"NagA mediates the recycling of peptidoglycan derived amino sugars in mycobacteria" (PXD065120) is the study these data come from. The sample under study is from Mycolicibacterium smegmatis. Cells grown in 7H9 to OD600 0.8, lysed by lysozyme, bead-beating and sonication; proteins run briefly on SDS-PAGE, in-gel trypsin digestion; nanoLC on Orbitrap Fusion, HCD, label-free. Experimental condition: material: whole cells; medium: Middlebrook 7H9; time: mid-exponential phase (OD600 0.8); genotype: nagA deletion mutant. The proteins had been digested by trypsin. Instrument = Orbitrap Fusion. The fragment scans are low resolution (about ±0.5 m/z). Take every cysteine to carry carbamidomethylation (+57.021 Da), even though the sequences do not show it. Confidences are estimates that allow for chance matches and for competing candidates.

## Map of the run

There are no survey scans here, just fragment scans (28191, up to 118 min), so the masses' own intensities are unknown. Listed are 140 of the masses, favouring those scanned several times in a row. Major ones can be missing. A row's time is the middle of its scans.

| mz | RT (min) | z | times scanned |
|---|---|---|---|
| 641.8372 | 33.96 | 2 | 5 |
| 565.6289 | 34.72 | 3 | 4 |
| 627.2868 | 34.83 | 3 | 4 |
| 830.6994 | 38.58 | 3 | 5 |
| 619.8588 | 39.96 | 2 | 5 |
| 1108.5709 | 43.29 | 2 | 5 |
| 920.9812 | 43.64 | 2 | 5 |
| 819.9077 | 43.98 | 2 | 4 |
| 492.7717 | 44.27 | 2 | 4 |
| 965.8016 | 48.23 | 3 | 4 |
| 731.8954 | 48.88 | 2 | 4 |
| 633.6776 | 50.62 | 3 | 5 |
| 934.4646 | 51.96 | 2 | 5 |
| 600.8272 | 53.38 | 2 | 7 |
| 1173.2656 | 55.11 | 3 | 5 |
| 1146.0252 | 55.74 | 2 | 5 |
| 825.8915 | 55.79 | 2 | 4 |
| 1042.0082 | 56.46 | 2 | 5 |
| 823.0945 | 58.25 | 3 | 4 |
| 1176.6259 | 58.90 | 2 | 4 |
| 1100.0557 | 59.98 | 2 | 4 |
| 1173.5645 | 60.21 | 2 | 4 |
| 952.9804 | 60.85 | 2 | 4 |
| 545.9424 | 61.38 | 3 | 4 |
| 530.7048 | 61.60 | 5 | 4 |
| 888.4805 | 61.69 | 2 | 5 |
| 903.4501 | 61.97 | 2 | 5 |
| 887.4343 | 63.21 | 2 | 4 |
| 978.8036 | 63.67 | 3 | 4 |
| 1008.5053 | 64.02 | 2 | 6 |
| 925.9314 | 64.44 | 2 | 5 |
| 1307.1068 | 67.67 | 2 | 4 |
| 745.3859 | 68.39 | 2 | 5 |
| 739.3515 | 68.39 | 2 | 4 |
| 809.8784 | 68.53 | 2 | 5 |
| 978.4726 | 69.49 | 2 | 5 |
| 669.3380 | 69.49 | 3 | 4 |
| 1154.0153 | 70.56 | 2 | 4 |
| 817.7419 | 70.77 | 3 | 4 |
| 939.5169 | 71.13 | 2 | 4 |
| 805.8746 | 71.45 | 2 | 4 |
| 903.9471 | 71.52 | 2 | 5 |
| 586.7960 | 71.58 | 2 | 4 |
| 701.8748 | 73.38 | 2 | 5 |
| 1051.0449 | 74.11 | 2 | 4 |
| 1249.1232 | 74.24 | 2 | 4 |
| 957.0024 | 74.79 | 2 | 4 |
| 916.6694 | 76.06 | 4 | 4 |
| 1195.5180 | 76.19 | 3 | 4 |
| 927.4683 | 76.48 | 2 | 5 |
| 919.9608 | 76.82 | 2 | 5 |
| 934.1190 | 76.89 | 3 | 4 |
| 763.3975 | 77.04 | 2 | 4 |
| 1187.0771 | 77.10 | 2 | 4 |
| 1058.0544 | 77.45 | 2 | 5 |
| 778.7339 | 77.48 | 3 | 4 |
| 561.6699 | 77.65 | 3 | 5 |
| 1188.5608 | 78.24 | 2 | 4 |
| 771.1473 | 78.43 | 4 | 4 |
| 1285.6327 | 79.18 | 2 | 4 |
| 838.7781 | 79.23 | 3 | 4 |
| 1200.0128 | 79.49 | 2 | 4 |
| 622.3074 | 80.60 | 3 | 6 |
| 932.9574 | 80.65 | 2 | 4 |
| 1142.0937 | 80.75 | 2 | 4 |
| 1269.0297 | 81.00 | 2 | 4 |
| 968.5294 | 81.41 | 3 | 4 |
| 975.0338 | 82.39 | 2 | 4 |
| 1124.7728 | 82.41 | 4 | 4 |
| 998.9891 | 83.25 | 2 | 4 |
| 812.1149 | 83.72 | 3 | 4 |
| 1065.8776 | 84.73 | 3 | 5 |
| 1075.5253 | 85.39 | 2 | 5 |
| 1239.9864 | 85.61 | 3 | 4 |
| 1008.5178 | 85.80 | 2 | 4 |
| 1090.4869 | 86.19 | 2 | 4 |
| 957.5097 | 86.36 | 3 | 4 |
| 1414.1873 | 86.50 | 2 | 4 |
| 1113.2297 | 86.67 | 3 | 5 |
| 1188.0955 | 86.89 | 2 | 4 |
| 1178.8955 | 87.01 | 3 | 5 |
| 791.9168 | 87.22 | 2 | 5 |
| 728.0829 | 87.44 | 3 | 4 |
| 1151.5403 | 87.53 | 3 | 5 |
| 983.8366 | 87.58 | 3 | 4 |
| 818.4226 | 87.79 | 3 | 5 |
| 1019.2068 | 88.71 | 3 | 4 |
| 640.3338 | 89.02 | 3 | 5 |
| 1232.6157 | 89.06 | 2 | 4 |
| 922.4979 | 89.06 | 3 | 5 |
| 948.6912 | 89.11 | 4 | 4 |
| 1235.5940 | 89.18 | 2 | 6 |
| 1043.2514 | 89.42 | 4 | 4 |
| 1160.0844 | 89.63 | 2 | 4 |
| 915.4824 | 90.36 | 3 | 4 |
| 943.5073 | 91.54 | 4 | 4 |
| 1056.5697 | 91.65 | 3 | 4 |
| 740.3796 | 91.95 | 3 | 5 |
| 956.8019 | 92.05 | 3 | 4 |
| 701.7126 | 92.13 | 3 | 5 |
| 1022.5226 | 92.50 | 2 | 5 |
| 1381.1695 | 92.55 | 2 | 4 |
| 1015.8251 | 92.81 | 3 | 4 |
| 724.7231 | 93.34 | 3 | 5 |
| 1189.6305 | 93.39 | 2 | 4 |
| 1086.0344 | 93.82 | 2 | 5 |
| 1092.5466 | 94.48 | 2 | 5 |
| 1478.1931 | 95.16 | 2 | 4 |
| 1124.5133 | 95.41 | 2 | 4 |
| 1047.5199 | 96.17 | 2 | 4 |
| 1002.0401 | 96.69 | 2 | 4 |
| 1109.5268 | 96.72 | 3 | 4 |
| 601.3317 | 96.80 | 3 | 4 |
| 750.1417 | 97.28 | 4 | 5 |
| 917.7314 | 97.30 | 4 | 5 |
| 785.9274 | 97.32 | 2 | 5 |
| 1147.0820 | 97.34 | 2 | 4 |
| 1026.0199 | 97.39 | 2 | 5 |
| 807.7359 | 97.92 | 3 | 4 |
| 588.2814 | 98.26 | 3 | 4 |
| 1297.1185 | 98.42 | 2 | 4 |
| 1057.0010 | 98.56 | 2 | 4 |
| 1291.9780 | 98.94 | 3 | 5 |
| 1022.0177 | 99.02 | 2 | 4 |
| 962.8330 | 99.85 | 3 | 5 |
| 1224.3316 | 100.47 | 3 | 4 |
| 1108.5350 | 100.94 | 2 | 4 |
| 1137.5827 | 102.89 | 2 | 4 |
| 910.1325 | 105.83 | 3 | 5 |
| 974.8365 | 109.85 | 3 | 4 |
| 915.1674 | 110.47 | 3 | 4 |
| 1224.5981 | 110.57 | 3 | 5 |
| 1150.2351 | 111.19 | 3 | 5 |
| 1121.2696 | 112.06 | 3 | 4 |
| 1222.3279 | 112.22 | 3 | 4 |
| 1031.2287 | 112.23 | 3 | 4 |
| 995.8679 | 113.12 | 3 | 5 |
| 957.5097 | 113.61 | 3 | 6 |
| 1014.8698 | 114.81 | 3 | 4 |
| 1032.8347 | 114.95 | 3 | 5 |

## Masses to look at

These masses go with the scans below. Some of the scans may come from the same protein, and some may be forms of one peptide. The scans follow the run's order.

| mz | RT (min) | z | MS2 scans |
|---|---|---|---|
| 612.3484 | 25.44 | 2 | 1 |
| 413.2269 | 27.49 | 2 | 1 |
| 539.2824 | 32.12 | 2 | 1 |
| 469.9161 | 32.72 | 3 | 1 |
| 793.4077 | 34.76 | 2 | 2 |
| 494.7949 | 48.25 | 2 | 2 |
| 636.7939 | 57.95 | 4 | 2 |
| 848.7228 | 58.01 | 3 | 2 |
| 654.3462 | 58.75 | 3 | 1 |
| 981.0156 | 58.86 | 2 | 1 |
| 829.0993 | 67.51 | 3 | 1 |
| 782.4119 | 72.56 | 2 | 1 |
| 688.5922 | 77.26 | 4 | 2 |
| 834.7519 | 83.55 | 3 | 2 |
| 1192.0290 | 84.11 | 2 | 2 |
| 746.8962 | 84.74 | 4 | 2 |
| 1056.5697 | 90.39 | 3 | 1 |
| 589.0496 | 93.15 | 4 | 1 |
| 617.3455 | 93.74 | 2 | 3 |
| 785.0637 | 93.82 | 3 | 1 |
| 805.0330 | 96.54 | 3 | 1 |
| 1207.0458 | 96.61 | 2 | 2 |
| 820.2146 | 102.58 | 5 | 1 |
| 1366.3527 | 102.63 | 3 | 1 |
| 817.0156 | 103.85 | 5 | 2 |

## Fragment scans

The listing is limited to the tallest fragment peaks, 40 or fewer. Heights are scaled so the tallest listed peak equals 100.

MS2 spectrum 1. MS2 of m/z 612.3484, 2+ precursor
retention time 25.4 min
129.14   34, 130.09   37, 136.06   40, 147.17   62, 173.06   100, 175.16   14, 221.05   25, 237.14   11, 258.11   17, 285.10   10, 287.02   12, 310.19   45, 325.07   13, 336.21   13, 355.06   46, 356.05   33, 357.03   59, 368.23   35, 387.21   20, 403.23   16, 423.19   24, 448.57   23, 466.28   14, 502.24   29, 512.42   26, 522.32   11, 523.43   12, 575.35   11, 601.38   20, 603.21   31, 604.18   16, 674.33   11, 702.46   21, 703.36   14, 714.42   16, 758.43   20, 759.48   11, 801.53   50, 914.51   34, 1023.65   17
Marked peaks: 147.17: y1 +K | 310.19: y2 +Y | 423.19: y3 +L | 522.32: y4 +V | 758.43: y6 +HV | 1023.65: y9 +GAH | 512.42: y9²⁺ | 258.11: b3 +SIG | 466.28: b5 +AH | 702.46: b7 +HV | 801.53: b8 +V | 914.51: b9 +L | 129.14: y1-H2O | 173.06: a2 | 575.35: a6 | 674.33: a7 | 136.06: imm Y | 759.48: y6 iso1
Peptide candidates:
#1 SIGAHHVVLYK | 0.99

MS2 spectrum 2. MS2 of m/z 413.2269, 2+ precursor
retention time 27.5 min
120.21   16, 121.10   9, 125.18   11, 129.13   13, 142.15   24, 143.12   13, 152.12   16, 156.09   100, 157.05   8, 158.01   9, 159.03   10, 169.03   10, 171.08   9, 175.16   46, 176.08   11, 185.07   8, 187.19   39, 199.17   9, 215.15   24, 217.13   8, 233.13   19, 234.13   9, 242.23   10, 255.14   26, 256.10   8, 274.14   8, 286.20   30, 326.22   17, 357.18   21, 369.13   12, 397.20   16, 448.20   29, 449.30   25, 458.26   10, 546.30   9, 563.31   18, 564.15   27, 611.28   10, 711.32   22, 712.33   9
Marked peaks: 156.09: y1 +H | 255.14: y2 +V | 326.22: y3 +A | 397.20: y4 +A | 199.17: y4²⁺ | 611.28: y6 +DV | 712.33: y7 +T | 215.15: b2 +LT | 187.19: a2
Peptide candidates:
#1 LTDVAAVH | 0.99

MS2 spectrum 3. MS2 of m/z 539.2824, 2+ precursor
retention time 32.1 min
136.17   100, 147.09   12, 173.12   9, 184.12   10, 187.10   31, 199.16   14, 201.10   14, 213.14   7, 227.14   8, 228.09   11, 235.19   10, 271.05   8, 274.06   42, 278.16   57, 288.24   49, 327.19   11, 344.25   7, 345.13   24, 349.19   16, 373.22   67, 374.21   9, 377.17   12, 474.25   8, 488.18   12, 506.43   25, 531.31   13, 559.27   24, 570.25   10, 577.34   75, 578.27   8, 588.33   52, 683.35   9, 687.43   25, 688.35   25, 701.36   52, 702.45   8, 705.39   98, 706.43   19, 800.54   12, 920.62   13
Marked peaks: 147.09: y1 +K | 373.22: y3 +PE | 474.25: y4 +T | 531.31: y5 +G | 588.33: y6 +G | 701.36: y7 +L | 800.54: y8 +V | 278.16: b3 +GGY | 377.17: b4 +V | 705.39: b8 | 570.25: y6-H2O | 683.35: y7-H2O | 687.43: b8-H2O | 349.19: a4 | 136.17: imm Y | 374.21: y3 iso1 | 702.45: y7 iso1 | 706.43: b8 iso1
Peptide candidates:
#1 GGYVLGGTPEK | 0.99

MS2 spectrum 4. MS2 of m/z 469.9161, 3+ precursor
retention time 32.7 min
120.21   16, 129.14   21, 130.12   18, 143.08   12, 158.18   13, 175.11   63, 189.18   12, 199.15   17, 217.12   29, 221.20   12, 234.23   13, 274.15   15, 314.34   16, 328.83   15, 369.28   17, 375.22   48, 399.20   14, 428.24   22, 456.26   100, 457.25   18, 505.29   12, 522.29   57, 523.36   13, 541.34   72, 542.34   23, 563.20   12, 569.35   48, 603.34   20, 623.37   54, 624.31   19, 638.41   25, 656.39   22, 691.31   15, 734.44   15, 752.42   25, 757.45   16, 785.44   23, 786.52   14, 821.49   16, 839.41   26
Marked peaks: 175.11: y1 +R | 274.15: y2 +V | 375.22: y3 +T | 522.29: y4 +F | 623.37: y5 +T | 752.42: y6 +E | 839.41: y7 +S | 143.08: b2²⁺ +RQ | 399.20: b4 +GG | 456.26: b5 +G | 569.35: b6 +I | 656.39: b7 +S | 328.83: b7²⁺ | 785.44: b8 +E | 734.44: y6-H2O | 638.41: b7-H2O | 129.14: a1 | 428.24: a5 | 505.29: y9²⁺ or y4-NH3 | 120.21: imm F | 457.25: b5 iso1 | 523.36: y4 iso1 | 624.31: y5 iso1 | 786.52: b8 iso1
Peptide candidates:
#1 RQGGGISETFTVR | 0.99

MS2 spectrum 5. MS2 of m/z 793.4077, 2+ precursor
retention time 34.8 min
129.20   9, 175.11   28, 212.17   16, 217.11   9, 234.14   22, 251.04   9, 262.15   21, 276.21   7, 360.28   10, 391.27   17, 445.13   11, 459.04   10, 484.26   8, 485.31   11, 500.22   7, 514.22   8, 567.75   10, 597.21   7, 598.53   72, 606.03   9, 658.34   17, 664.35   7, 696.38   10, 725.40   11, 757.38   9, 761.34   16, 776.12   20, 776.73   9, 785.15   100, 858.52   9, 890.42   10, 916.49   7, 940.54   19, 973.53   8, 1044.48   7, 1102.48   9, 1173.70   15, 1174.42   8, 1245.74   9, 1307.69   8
Marked peaks: 175.11: y1 +R | 276.21: y2 +T | 484.26: y4 +AH | 597.21: y5 +I | 696.38: y6 +V | 940.54: y8 +DE | 598.53: y10²⁺ +VR | 262.15: b2 +NF | 391.27: b3 +E | 761.34: b6 +VRD | 890.42: b7 +E | 1102.48: b9 +VI | 1173.70: b10 +A | 1307.69: y11-NH3 | 234.14: a2
Peptide candidates:
#1 NFEVRDEVIAHTR | 0.99

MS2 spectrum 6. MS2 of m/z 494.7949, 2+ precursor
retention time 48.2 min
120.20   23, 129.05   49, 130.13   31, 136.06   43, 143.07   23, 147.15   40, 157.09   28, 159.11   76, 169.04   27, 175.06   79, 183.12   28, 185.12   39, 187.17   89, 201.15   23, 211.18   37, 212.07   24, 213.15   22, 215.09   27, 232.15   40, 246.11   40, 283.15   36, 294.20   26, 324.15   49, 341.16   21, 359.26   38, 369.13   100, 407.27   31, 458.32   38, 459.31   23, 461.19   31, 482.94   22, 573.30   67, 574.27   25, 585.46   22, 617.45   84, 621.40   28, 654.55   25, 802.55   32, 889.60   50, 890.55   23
Marked peaks: 147.15: y1 +K | 294.20: y2 +F | 407.27: y3 +L | 617.45: y5 +PL | 802.55: y7 +GQ | 889.60: y8 +S | 187.17: b2 +VS | 129.05: y1-H2O | 169.04: b2-H2O | 159.11: a2 | 120.20: imm F | 890.55: y8 iso1
Peptide candidates:
#1 VSGQPLLFK | 0.99

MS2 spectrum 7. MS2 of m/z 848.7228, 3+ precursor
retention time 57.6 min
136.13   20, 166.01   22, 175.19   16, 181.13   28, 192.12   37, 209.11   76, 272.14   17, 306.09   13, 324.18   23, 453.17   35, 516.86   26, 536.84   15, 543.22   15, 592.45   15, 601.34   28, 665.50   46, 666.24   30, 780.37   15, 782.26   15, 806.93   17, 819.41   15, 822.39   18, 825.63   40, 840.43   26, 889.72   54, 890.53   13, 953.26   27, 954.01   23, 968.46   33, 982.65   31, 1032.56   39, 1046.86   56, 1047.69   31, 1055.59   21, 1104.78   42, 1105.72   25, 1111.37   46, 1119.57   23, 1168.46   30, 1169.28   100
Marked peaks: -
Peptide candidates: none found

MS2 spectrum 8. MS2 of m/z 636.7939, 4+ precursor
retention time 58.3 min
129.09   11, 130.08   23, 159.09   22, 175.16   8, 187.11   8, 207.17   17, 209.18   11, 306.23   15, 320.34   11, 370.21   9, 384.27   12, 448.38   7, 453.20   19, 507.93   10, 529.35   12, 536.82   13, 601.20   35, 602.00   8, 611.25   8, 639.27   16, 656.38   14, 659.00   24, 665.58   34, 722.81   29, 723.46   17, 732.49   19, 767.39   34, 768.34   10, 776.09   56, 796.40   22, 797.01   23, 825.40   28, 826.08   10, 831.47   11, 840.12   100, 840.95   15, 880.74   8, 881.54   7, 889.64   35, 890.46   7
Marked peaks: -
Peptide candidates: unassigned

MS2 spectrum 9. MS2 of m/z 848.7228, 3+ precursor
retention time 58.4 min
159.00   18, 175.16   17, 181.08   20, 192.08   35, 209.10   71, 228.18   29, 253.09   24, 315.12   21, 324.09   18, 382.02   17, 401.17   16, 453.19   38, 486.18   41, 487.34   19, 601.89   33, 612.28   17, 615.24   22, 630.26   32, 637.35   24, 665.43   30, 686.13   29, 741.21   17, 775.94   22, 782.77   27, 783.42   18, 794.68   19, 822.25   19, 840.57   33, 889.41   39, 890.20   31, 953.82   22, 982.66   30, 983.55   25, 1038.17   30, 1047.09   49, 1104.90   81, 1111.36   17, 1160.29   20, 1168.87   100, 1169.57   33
Marked peaks: 665.43: y10²⁺ | 889.41: y14²⁺ | 953.82: y15²⁺ +Q | 1111.36: y17²⁺ +EW | 741.21: y17³⁺ | 1168.87: y18²⁺ +D | 209.10: b2 +AH | 324.09: b3 +D | 453.19: b4 +E | 181.08: a2 | 159.00: imm W
Peptide candidates:
#1 AHDEWQVSFDEWAEREPERK | 0.85

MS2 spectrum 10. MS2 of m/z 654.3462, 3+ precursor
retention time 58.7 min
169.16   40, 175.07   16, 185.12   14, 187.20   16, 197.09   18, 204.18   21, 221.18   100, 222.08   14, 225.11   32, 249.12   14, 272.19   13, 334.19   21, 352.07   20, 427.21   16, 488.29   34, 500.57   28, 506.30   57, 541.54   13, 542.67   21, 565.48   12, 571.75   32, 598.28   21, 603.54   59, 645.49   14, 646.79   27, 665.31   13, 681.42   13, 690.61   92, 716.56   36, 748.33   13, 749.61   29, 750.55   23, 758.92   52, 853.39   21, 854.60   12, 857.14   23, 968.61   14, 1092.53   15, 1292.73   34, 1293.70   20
Marked peaks: 175.07: y1 +R | 488.29: y4 +VLT | 603.54: y5 +D | 716.56: y6 +I | 853.39: y7 +H | 968.61: y8 +D | 541.54: y9²⁺ +I | 598.28: y10²⁺ +N | 1292.73: y11 +P | 646.79: y11²⁺ | 690.61: y12²⁺ +S | 758.92: y13²⁺ +H | 506.30: y13³⁺ | 857.14: y15²⁺ +PV | 571.75: y15³⁺ | 249.12: b2 +TF | 681.42: y12-H2O²⁺ | 748.33: b7-H2O | 221.18: a2 | 427.21: b4-H2O or y7²⁺ | 1293.70: y11 iso1
Peptide candidates:
#1 TFPVHSPNIDHIDVLTR | 0.99

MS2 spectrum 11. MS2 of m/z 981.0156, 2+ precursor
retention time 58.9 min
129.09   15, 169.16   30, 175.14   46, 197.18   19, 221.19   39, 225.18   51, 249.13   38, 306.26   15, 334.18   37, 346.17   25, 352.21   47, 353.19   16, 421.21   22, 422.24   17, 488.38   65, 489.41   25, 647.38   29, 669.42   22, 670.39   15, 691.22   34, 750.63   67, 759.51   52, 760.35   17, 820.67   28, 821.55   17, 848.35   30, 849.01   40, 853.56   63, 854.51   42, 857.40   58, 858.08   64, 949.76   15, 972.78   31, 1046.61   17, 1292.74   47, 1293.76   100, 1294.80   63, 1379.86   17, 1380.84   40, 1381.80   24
The same neutral mass as scan 10, in a different charge state and at about the same time. The peaks in common include scan 10's b2, y1, y4, y7, y11 and y15²⁺.
Marked peaks: 175.14: y1 +R | 488.38: y4 +VLT | 853.56: y7 +HID | 1292.74: y11 | 1379.86: y12 +S | 857.40: y15²⁺ +PVH | 249.13: b2 +TF | 346.17: b3 +P | 669.42: b6 +VHS | 221.19: a2 | 489.41: y4 iso1 | 854.51: y7 iso1
Peptide candidates:
#1 TFPVHSPNIDHIDVLTR | 0.90

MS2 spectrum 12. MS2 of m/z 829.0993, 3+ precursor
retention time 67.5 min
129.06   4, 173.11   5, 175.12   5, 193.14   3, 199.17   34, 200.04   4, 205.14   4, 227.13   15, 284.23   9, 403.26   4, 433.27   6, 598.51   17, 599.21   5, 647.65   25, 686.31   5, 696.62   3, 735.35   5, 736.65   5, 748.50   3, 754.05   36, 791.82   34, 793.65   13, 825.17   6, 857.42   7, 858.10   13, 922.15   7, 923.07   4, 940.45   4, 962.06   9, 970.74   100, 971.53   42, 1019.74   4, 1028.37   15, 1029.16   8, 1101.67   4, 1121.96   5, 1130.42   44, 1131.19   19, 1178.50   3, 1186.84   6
Relative to scan 5, the neutral mass is about 899.48 Da heavier. The peaks in common include scan 5's y1, y6, y8 and y10²⁺.
Marked peaks: 175.12: y1 +R | 696.62: y6 | 940.45: y8 +DE | 598.51: y10²⁺ +VR | 736.65: y12²⁺ +FE | 793.65: y13²⁺ +N | 857.42: y14²⁺ +K | 922.15: y15²⁺ +E | 970.74: y16²⁺ +P | 647.65: y16³⁺ | 1101.67: y18²⁺ +FD | 1130.42: y19²⁺ +G | 754.05: y19³⁺ | 1186.84: y20²⁺ +L | 791.82: y20³⁺ | 227.13: b2 +IL | 284.23: b3 +G | 199.17: a2 | 403.26: a4 | 1028.37: y17²⁺ or b18-H2O²⁺
Peptide candidates:
#1 ILGFDPEKNFEVRDEVIAHTR | 0.99

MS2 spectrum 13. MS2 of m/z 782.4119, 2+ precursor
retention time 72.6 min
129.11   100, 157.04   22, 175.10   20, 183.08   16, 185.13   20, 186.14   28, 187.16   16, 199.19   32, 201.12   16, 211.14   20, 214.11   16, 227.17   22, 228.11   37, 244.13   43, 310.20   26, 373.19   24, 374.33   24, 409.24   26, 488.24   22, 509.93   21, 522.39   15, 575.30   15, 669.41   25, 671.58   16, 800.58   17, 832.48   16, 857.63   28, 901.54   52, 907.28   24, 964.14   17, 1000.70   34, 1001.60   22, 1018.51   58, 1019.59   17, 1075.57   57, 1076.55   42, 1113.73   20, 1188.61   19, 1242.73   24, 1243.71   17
Relative to scan 12, the neutral mass is about 921.47 Da lighter. Recurring here: scan 12's b2 and y1. Shifted by that mass, divided by the ion's charge: scan 12's y16²⁺ to 509.93 (y8²⁺ here), y19²⁺ to 669.41 (y11²⁺ here).
Marked peaks: 175.10: y1 +R | 1018.51: y8 | 509.93: y8²⁺ | 669.41: y11²⁺ +GFD | 227.17: b2 +IL | 157.04: y1-H2O | 199.19: a2 | 1019.59: y8 iso1
Peptide candidates:
#1 ILGFDPEKNFEVR | 0.90

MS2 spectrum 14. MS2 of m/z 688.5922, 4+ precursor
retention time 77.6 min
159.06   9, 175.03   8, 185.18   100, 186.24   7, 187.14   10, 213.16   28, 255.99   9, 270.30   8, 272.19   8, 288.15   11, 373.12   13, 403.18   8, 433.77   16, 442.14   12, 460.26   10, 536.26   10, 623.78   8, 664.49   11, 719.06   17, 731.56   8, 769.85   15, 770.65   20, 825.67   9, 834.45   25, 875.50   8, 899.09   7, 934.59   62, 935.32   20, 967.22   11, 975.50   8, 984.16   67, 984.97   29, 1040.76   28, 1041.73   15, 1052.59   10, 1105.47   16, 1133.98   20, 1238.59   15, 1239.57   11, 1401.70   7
Marked peaks: 175.03: y1 +R | 536.26: y4 +TLF | 664.49: y5 +K | 1052.59: y9 | 1238.59: y11 +GE | 1401.70: y12 +Y | 769.85: y13²⁺ +H | 834.45: y14²⁺ +E | 934.59: y16²⁺ +SI | 623.78: y16³⁺ | 984.16: y17²⁺ +V | 1040.76: y18²⁺ +I | 1105.47: y19²⁺ +E | 1133.98: y20²⁺ +G | 213.16: b2 +LV | 270.30: b3 +G | 272.19: b6²⁺ +DTG | 185.18: a2 | 1239.57: y11 iso1
Peptide candidates:
#1 LVGDTGEIVSIEHYGESADDKTLFR | 0.99

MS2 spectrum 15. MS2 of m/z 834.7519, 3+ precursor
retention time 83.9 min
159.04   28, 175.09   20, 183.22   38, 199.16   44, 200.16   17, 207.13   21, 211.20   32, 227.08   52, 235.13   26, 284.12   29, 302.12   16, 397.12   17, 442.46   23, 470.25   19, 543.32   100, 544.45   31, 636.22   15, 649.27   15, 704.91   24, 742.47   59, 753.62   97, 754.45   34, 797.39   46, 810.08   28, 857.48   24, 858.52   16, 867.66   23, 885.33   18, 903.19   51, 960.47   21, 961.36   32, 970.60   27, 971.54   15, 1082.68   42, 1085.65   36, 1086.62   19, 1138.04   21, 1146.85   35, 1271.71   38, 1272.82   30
Marked peaks: 175.09: y1 +R | 543.32: y5 | 742.47: y7 +AK | 857.48: y8 +D | 970.60: y9 +L | 1085.65: y10 +D | 1271.71: y11 +W | 636.22: y11²⁺ | 704.91: y12²⁺ +H | 470.25: y12³⁺ | 753.62: y13²⁺ +P | 810.08: y14²⁺ +L | 867.66: y15²⁺ +D | 903.19: y16²⁺ +A | 960.47: y17²⁺ +D | 1146.85: y20²⁺ +EGW | 797.39: y21³⁺ +P | 211.20: b2 +LP | 397.12: b4 +EG | 199.16: b4²⁺ | 183.22: a2 | 1138.04: y20-NH3²⁺ or y20-H2O²⁺ | 159.04: imm W | 544.45: y5 iso1 | 858.52: y8 iso1 | 971.54: y9 iso1 | 1086.62: y10 iso1 | 1272.82: y11 iso1
Peptide candidates:
#1 LPEGWDADLPHWDLDAKPVATR | 0.99

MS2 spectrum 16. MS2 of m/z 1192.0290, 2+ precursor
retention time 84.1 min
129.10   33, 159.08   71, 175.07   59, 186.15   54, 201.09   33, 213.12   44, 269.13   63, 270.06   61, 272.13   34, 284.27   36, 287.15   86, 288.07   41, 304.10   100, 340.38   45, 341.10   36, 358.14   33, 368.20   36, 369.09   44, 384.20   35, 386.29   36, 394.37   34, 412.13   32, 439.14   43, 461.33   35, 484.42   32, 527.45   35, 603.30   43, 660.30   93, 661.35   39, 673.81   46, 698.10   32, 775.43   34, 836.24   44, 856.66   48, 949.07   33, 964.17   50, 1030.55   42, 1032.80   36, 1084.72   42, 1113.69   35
Marked peaks: 175.07: y1 +R | 304.10: y2 +E | 603.30: y5 +LAD | 660.30: y6 +G | 775.43: y7 +D | 964.17: y17²⁺ | 186.15: b2 +AN | 287.15: b3 +T | 386.29: b4 +V | 269.13: b3-H2O | 368.20: b4-H2O | 159.08: imm W | 661.35: y6 iso1
Peptide candidates:
#1 ANTVAPGWFDTEM[Oxidation]TADGLADER | 0.90

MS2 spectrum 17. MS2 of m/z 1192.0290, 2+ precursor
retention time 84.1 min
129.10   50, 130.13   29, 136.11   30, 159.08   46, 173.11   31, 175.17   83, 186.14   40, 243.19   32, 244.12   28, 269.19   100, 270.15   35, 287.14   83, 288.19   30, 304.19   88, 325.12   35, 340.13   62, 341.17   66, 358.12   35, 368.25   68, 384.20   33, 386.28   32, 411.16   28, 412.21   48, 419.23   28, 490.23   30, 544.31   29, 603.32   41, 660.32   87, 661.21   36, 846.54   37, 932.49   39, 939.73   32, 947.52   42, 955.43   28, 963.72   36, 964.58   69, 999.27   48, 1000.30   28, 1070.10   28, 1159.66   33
Same precursor as scan 16 and at about the same time. Recurring here: scan 16's b2, b3, b4, y1, y2, y5 and y6.
Marked peaks: 175.17: y1 +R | 304.19: y2 +E | 419.23: y3 +D | 490.23: y4 +A | 603.32: y5 +L | 660.32: y6 +G | 846.54: y8 +AD | 947.52: y9 +T | 186.14: b2 +AN | 287.14: b3 +T | 386.28: b4 +V | 269.19: b3-H2O | 368.25: b4-H2O | 159.08: imm W | 661.21: y6 iso1
Peptide candidates:
#1 ANTVAPGWFDTEM[Oxidation]TADGLADER | 0.99

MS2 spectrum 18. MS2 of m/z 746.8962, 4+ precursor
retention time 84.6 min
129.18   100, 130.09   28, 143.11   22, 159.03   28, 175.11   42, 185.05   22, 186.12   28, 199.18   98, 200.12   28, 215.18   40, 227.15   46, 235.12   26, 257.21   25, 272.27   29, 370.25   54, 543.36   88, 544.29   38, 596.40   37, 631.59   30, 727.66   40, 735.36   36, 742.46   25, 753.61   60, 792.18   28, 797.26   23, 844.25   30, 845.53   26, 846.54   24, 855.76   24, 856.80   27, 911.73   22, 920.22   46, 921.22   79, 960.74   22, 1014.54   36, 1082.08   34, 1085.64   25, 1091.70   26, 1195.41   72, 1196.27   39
Relative to scan 15, the neutral mass is about 482.32 Da heavier. Shared peaks include scan 15's y1, y5, y7, y10, y13²⁺, y17²⁺ and y21³⁺.
Marked peaks: 175.11: y1 +R | 543.36: y5 | 272.27: y5²⁺ | 742.46: y7 +AK | 1085.64: y10 +DLD | 753.61: y13²⁺ +PHW | 960.74: y17²⁺ | 1082.08: y19²⁺ +GW | 1195.41: y21²⁺ +PE | 797.26: y21³⁺ | 920.22: y25³⁺ | 227.15: b2 +LL | 596.40: b6 | 199.18: a2 | 159.03: imm W | 544.29: y5 iso1
Peptide candidates:
#1 LLAGKLPEGWDADLPHWDLDAKPVATR | 0.90

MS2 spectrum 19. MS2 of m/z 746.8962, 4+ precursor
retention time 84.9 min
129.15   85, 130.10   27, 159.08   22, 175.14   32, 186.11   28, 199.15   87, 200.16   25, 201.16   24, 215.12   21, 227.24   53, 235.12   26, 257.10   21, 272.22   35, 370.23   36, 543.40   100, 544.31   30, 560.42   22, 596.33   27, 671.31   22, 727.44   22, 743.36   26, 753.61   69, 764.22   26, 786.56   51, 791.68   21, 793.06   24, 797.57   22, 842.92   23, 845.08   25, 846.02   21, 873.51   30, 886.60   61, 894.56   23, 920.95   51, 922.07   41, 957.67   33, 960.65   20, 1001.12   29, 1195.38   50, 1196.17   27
Same precursor as scan 18 and at about the same time. The peaks in common include that scan's b2, b6, y1, y5, y5²⁺, y13²⁺, y17²⁺ and y21²⁺.
Marked peaks: 175.14: y1 +R | 543.40: y5 | 272.22: y5²⁺ | 671.31: y6 +K | 753.61: y13²⁺ | 960.65: y17²⁺ | 1195.38: y21²⁺ | 227.24: b2 +LL | 596.33: b6 | 199.15: a2 | 159.08: imm W | 544.31: y5 iso1
Peptide candidates:
#1 LLAGKLPEGWDADLPHWDLDAKPVATR | 0.90

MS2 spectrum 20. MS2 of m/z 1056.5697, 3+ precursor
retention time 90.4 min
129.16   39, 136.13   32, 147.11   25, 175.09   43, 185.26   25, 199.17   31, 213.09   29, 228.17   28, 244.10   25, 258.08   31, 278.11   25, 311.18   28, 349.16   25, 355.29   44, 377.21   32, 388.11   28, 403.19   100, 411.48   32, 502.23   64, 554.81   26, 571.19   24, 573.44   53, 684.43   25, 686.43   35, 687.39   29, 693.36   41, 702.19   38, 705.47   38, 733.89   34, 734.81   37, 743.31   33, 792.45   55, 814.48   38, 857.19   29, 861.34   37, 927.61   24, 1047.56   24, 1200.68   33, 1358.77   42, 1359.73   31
Against scan 3, this peptide measures about 2090.14 Da heavier. The peaks in common include that scan's b3, b4, b8 and y1.
Marked peaks: 147.11: y1 +K | 403.19: y4 +GAQ | 502.23: y5 +V | 573.44: y6 +A | 686.43: y7 +L | 814.48: y8 +Q | 927.61: y9 +L | 1200.68: y12 +GSE | 1358.77: y14 +GT | 278.11: b3 +GGY | 377.21: b4 +V | 705.47: b8 | 693.36: b14²⁺ | 792.45: b16²⁺ +VV | 129.16: y1-H2O | 684.43: b14-H2O²⁺ | 1047.56: b22-H2O²⁺ | 349.16: a4 | 136.13: imm Y | 1359.73: y14 iso1
Peptide candidates:
#1 GGYVLGGTPEKNPDVVIIGTGSELQLAVGAQK | 0.90

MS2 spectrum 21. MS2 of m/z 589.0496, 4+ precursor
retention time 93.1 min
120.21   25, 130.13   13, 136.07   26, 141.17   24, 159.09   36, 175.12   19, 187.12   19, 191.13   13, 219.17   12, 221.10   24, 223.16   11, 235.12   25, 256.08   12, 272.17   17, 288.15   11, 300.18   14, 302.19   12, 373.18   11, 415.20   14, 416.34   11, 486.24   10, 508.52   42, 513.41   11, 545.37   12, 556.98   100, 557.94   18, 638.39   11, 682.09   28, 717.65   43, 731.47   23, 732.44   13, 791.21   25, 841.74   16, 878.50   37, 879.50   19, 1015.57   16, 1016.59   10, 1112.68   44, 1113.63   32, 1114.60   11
Marked peaks: 175.12: y1 +R | 416.34: y3 +LK | 545.37: y4 +E | 731.47: y5 +W | 878.50: y6 +F | 1015.57: y7 +H | 508.52: y7²⁺ | 1112.68: y8 +P | 556.98: y8²⁺ | 638.39: y9²⁺ +Y | 682.09: y10²⁺ +S | 717.65: y11²⁺ +A | 791.21: y12²⁺ +F | 841.74: y13²⁺ +T | 300.18: b2 +LW | 415.20: b3 +D | 486.24: b4 +A | 272.17: a2 | 120.21: imm F | 136.07: imm Y | 159.09: imm W | 732.44: y5 iso1 | 879.50: y6 iso1 | 1016.59: y7 iso1 | 1113.63: y8 iso1
Peptide candidates:
#1 LWDASVTFASYPHFWELKR | 0.99

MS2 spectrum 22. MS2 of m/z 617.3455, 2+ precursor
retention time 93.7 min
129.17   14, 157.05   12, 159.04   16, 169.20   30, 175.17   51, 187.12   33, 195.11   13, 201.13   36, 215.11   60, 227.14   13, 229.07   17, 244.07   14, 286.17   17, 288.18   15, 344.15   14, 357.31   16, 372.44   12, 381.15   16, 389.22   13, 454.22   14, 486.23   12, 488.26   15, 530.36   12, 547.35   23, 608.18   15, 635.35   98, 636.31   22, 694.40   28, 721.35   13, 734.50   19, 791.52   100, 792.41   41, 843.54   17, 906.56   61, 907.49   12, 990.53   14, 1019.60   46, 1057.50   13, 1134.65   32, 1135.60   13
Marked peaks: 175.17: y1 +R | 288.18: y2 +L | 389.22: y3 +T | 488.26: y4 +V | 635.35: y5 +F | 734.50: y6 +V | 791.52: y7 +G | 906.56: y8 +D | 1019.60: y9 +L | 1134.65: y10 +D | 215.11: b2 +VD | 157.05: y1-H2O | 187.12: a2 | 608.18: prec-H2O²⁺ | 636.31: y5 iso1 | 792.41: y7 iso1 | 907.49: y8 iso1 | 1135.60: y10 iso1
Peptide candidates:
#1 VDLDGVFVTLR | 0.99

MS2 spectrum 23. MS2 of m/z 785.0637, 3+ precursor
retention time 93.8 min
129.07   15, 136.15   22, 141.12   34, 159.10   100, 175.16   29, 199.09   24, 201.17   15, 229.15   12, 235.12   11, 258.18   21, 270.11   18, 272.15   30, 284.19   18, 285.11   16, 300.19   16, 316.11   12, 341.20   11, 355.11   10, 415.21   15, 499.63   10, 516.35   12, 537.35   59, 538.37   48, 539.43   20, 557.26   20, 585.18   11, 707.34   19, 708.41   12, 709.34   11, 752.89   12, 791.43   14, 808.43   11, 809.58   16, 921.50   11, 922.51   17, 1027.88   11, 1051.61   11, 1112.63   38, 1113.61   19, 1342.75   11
Same neutral mass as scan 21, at another charge. Recurring here: that scan's b2, b3, y1 and y8.
Marked peaks: 175.16: y1 +R | 1112.63: y8 | 1027.88: y17²⁺ | 300.19: b2 +LW | 415.21: b3 +D | 272.15: a2 | 136.15: imm Y | 159.10: imm W | 1113.61: y8 iso1
Peptide candidates:
#1 LWDASVTFASYPHFWELKR | 0.60

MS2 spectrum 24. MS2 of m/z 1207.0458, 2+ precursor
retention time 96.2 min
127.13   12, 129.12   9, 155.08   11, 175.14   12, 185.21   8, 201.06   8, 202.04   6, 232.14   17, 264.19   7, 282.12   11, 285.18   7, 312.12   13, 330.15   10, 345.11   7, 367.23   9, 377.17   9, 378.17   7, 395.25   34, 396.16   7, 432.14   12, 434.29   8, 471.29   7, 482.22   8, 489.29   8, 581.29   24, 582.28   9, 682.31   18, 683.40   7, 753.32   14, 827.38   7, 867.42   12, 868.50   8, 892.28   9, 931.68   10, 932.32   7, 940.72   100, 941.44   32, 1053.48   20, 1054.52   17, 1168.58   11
Marked peaks: 175.14: y1 +R | 232.14: y2 +G | 395.25: y3 +Y | 581.29: y4 +W | 682.31: y5 +T | 753.32: y6 +A | 867.42: y7 +N | 1053.48: y8 +W | 1168.58: y9 +D | 940.72: y16²⁺ | 129.12: b2 +GA | 330.15: b4 +NS | 377.17: y3-H2O | 931.68: y16-H2O²⁺ | 312.12: b4-H2O | 396.16: y3 iso1 | 582.28: y4 iso1 | 683.40: y5 iso1 | 868.50: y7 iso1 | 1054.52: y8 iso1
Peptide candidates:
#1 GANSFGPPSISTEDWNATWYGR | 0.99

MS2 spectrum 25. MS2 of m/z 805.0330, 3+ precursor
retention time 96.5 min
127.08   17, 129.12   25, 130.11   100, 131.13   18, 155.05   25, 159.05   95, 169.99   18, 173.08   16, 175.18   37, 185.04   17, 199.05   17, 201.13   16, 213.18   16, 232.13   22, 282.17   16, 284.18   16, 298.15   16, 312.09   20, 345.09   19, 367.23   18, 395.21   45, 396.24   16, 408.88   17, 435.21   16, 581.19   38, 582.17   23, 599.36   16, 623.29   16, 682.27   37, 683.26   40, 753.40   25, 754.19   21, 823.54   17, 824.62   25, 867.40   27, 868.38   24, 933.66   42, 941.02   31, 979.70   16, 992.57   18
Same neutral mass as scan 24, in a different charge state and at about the same time. Recurring here: that scan's b2, y1, y2, y3, y4, y5, y6 and y7.
Marked peaks: 175.18: y1 +R | 232.13: y2 +G | 395.21: y3 +Y | 581.19: y4 +W | 682.27: y5 +T | 753.40: y6 +A | 867.40: y7 +N | 129.12: b2 +GA | 623.29: b13²⁺ | 312.09: b4-H2O | 159.05: imm W | 396.24: y3 iso1
Peptide candidates:
#1 GANSFGPPSISTEDWNATWYGR | 0.90

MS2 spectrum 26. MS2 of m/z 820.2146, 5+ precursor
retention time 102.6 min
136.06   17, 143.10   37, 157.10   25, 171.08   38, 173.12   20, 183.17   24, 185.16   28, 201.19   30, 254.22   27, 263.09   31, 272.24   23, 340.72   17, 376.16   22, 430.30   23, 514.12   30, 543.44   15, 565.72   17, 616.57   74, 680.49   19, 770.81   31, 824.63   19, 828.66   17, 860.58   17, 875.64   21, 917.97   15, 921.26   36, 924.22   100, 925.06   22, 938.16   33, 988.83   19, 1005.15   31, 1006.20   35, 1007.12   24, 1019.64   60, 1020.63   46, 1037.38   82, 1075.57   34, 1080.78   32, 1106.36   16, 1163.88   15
Marked peaks: 430.30: y4 | 543.44: y5 +L | 680.49: y6 +H | 340.72: y6²⁺ | 1019.64: y9 +PIE | 921.26: y17²⁺ | 1006.20: y19²⁺ +GL | 1106.36: y21²⁺ +SI | 1163.88: y22²⁺ +D | 1005.15: y27³⁺ | 185.16: b2 +LA | 272.24: b3 +S | 875.64: b8 | 254.22: b3-H2O | 157.10: a2 or y1-H2O | 136.06: imm Y | 1020.63: y9 iso1
Peptide candidates:
#1 LASLM[Oxidation]DIDPIYVWTHDSIGLGEDGPTHQPIEHLAALR | 0.90

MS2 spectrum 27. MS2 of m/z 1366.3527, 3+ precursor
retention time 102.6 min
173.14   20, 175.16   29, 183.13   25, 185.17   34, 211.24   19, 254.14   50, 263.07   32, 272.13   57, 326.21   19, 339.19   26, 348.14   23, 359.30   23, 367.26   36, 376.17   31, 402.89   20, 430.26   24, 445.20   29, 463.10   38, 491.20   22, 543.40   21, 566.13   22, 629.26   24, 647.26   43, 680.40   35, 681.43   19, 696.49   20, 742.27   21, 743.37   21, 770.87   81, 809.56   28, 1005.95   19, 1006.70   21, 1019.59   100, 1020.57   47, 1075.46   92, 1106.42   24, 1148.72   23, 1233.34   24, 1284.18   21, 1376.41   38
The same neutral mass as scan 26, in a different charge state and at about the same time. The peaks in common include that scan's b2, b3, y4, y5, y6, y9, y19²⁺ and y21²⁺.
Marked peaks: 175.16: y1 +R | 359.30: y3 +AL | 430.26: y4 +A | 543.40: y5 +L | 680.40: y6 +H | 809.56: y7 +E | 1019.59: y9 +PI | 770.87: y14²⁺ | 1005.95: y19²⁺ | 1106.42: y21²⁺ +SI | 185.17: b2 +LA | 272.13: b3 +S | 647.26: b6 +LM[Oxidation]D | 254.14: b3-H2O | 367.26: b4-H2O | 629.26: b6-H2O | 1148.72: b21-H2O²⁺ | 681.43: y6 iso1 | 1020.57: y9 iso1
Peptide candidates:
#1 LASLM[Oxidation]DIDPIYVWTHDSIGLGEDGPTHQPIEHLAALR | 0.90

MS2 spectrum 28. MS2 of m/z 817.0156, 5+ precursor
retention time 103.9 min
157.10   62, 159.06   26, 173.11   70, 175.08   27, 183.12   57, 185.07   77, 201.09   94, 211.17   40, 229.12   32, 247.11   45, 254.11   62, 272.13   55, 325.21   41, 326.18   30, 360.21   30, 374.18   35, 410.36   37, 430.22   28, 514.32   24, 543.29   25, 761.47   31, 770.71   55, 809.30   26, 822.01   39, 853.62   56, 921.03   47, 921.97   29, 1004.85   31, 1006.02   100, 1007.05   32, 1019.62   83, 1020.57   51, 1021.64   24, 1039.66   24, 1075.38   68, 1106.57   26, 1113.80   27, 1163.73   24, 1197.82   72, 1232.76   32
Against scan 27, the neutral mass is about 15.99 Da lighter. Shared peaks include scan 27's b3, y1, y4, y5, y7, y9, y19²⁺ and y21²⁺.
Marked peaks: 175.08: y1 +R | 430.22: y4 +AAL | 543.29: y5 +L | 809.30: y7 +EH | 1019.62: y9 +PI | 921.03: y17²⁺ | 1006.02: y19²⁺ +GL | 1106.57: y21²⁺ +SI | 1163.73: y22²⁺ +D | 822.01: y23³⁺ +H | 1004.85: y27³⁺ | 185.07: b2 +LA | 272.13: b3 +S | 254.11: b3-H2O | 157.10: a2 or y1-H2O | 159.06: imm W | 1020.57: y9 iso1
Peptide candidates:
#1 LASLMDIDPIYVWTHDSIGLGEDGPTHQPIEHLAALR | 0.90

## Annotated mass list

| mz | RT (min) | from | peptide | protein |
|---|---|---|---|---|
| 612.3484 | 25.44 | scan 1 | SIGAHHVVLYK | FadD16 (I7G345) |
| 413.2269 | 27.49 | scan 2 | LTDVAAVH | vapC |
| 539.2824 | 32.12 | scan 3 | GGYVLGGTPEK | tkt |
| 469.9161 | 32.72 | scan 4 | RQGGGISETFTVR | rplS |
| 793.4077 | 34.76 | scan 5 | NFEVRDEVIAHTR | tkt |
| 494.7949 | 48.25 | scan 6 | VSGQPLLFK | vapC |
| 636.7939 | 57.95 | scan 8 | unknown | - |
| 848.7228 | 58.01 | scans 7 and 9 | AHDEWQVSFDEWAEREPERK | tkt |
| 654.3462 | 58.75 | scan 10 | TFPVHSPNIDHIDVLTR | rplS |
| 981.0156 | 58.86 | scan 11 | TFPVHSPNIDHIDVLTR | rplS |
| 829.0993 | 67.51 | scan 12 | ILGFDPEKNFEVRDEVIAHTR | tkt |
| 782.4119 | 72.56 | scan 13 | ILGFDPEKNFEVR | tkt |
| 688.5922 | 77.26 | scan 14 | LVGDTGEIVSIEHYGESADDKTLFR | tkt |
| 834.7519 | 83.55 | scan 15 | LPEGWDADLPHWDLDAKPVATR | tkt |
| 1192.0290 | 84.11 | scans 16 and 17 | ANTVAPGWFDTEM[Oxidation]TADGLADER | 2-deoxy-D-gluconate 3-dehydrogenase (A0QXP6) |
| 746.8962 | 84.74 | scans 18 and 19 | LLAGKLPEGWDADLPHWDLDAKPVATR | tkt |
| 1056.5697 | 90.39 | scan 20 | GGYVLGGTPEKNPDVVIIGTGSELQLAVGAQK | tkt |
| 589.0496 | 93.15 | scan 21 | LWDASVTFASYPHFWELKR | Uncharacterized protein (A0R1B1) |
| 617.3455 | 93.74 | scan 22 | VDLDGVFVTLR | 2-deoxy-D-gluconate 3-dehydrogenase (A0QXP6) |
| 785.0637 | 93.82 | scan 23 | LWDASVTFASYPHFWELKR (uncertain) | Uncharacterized protein (A0R1B1), if the peptide is right |
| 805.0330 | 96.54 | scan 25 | GANSFGPPSISTEDWNATWYGR | tkt |
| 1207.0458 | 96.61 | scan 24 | GANSFGPPSISTEDWNATWYGR | tkt |
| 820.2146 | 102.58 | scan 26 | LASLM[Oxidation]DIDPIYVWTHDSIGLGEDGPTHQPIEHLAALR | tkt |
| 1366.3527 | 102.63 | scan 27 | LASLM[Oxidation]DIDPIYVWTHDSIGLGEDGPTHQPIEHLAALR | tkt |
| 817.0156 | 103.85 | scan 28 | LASLMDIDPIYVWTHDSIGLGEDGPTHQPIEHLAALR | tkt |

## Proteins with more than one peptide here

- Scans 2 and 6: 2 peptides of Ribonuclease VapC (vapC, A0QRY6). These scans cover residues 108-116 and 122-129 of its 129 residues.
- Scans 3, 5, 9, 12, 13, 14, 15, 18, 19, 20, 24, 25, 26, 27 and 28: 11 peptides of Transketolase (tkt, A0QWY0). These scans cover residues 298-318, 327-346, 352-378, 412-433, 477-513, 569-600 and 653-677 of its 696 residues.
- Scans 4, 10 and 11: 2 peptides of Large ribosomal subunit protein bL19 (rplS, A0QV42). These scans cover residues 49-61 and 72-88 of its 113 residues.
- Scans 16, 17 and 22: 2 peptides of 2-deoxy-D-gluconate 3-dehydrogenase (MSMEG_3379, A0QXP6). These scans cover residues 123-133 and 191-212 of its 261 residues.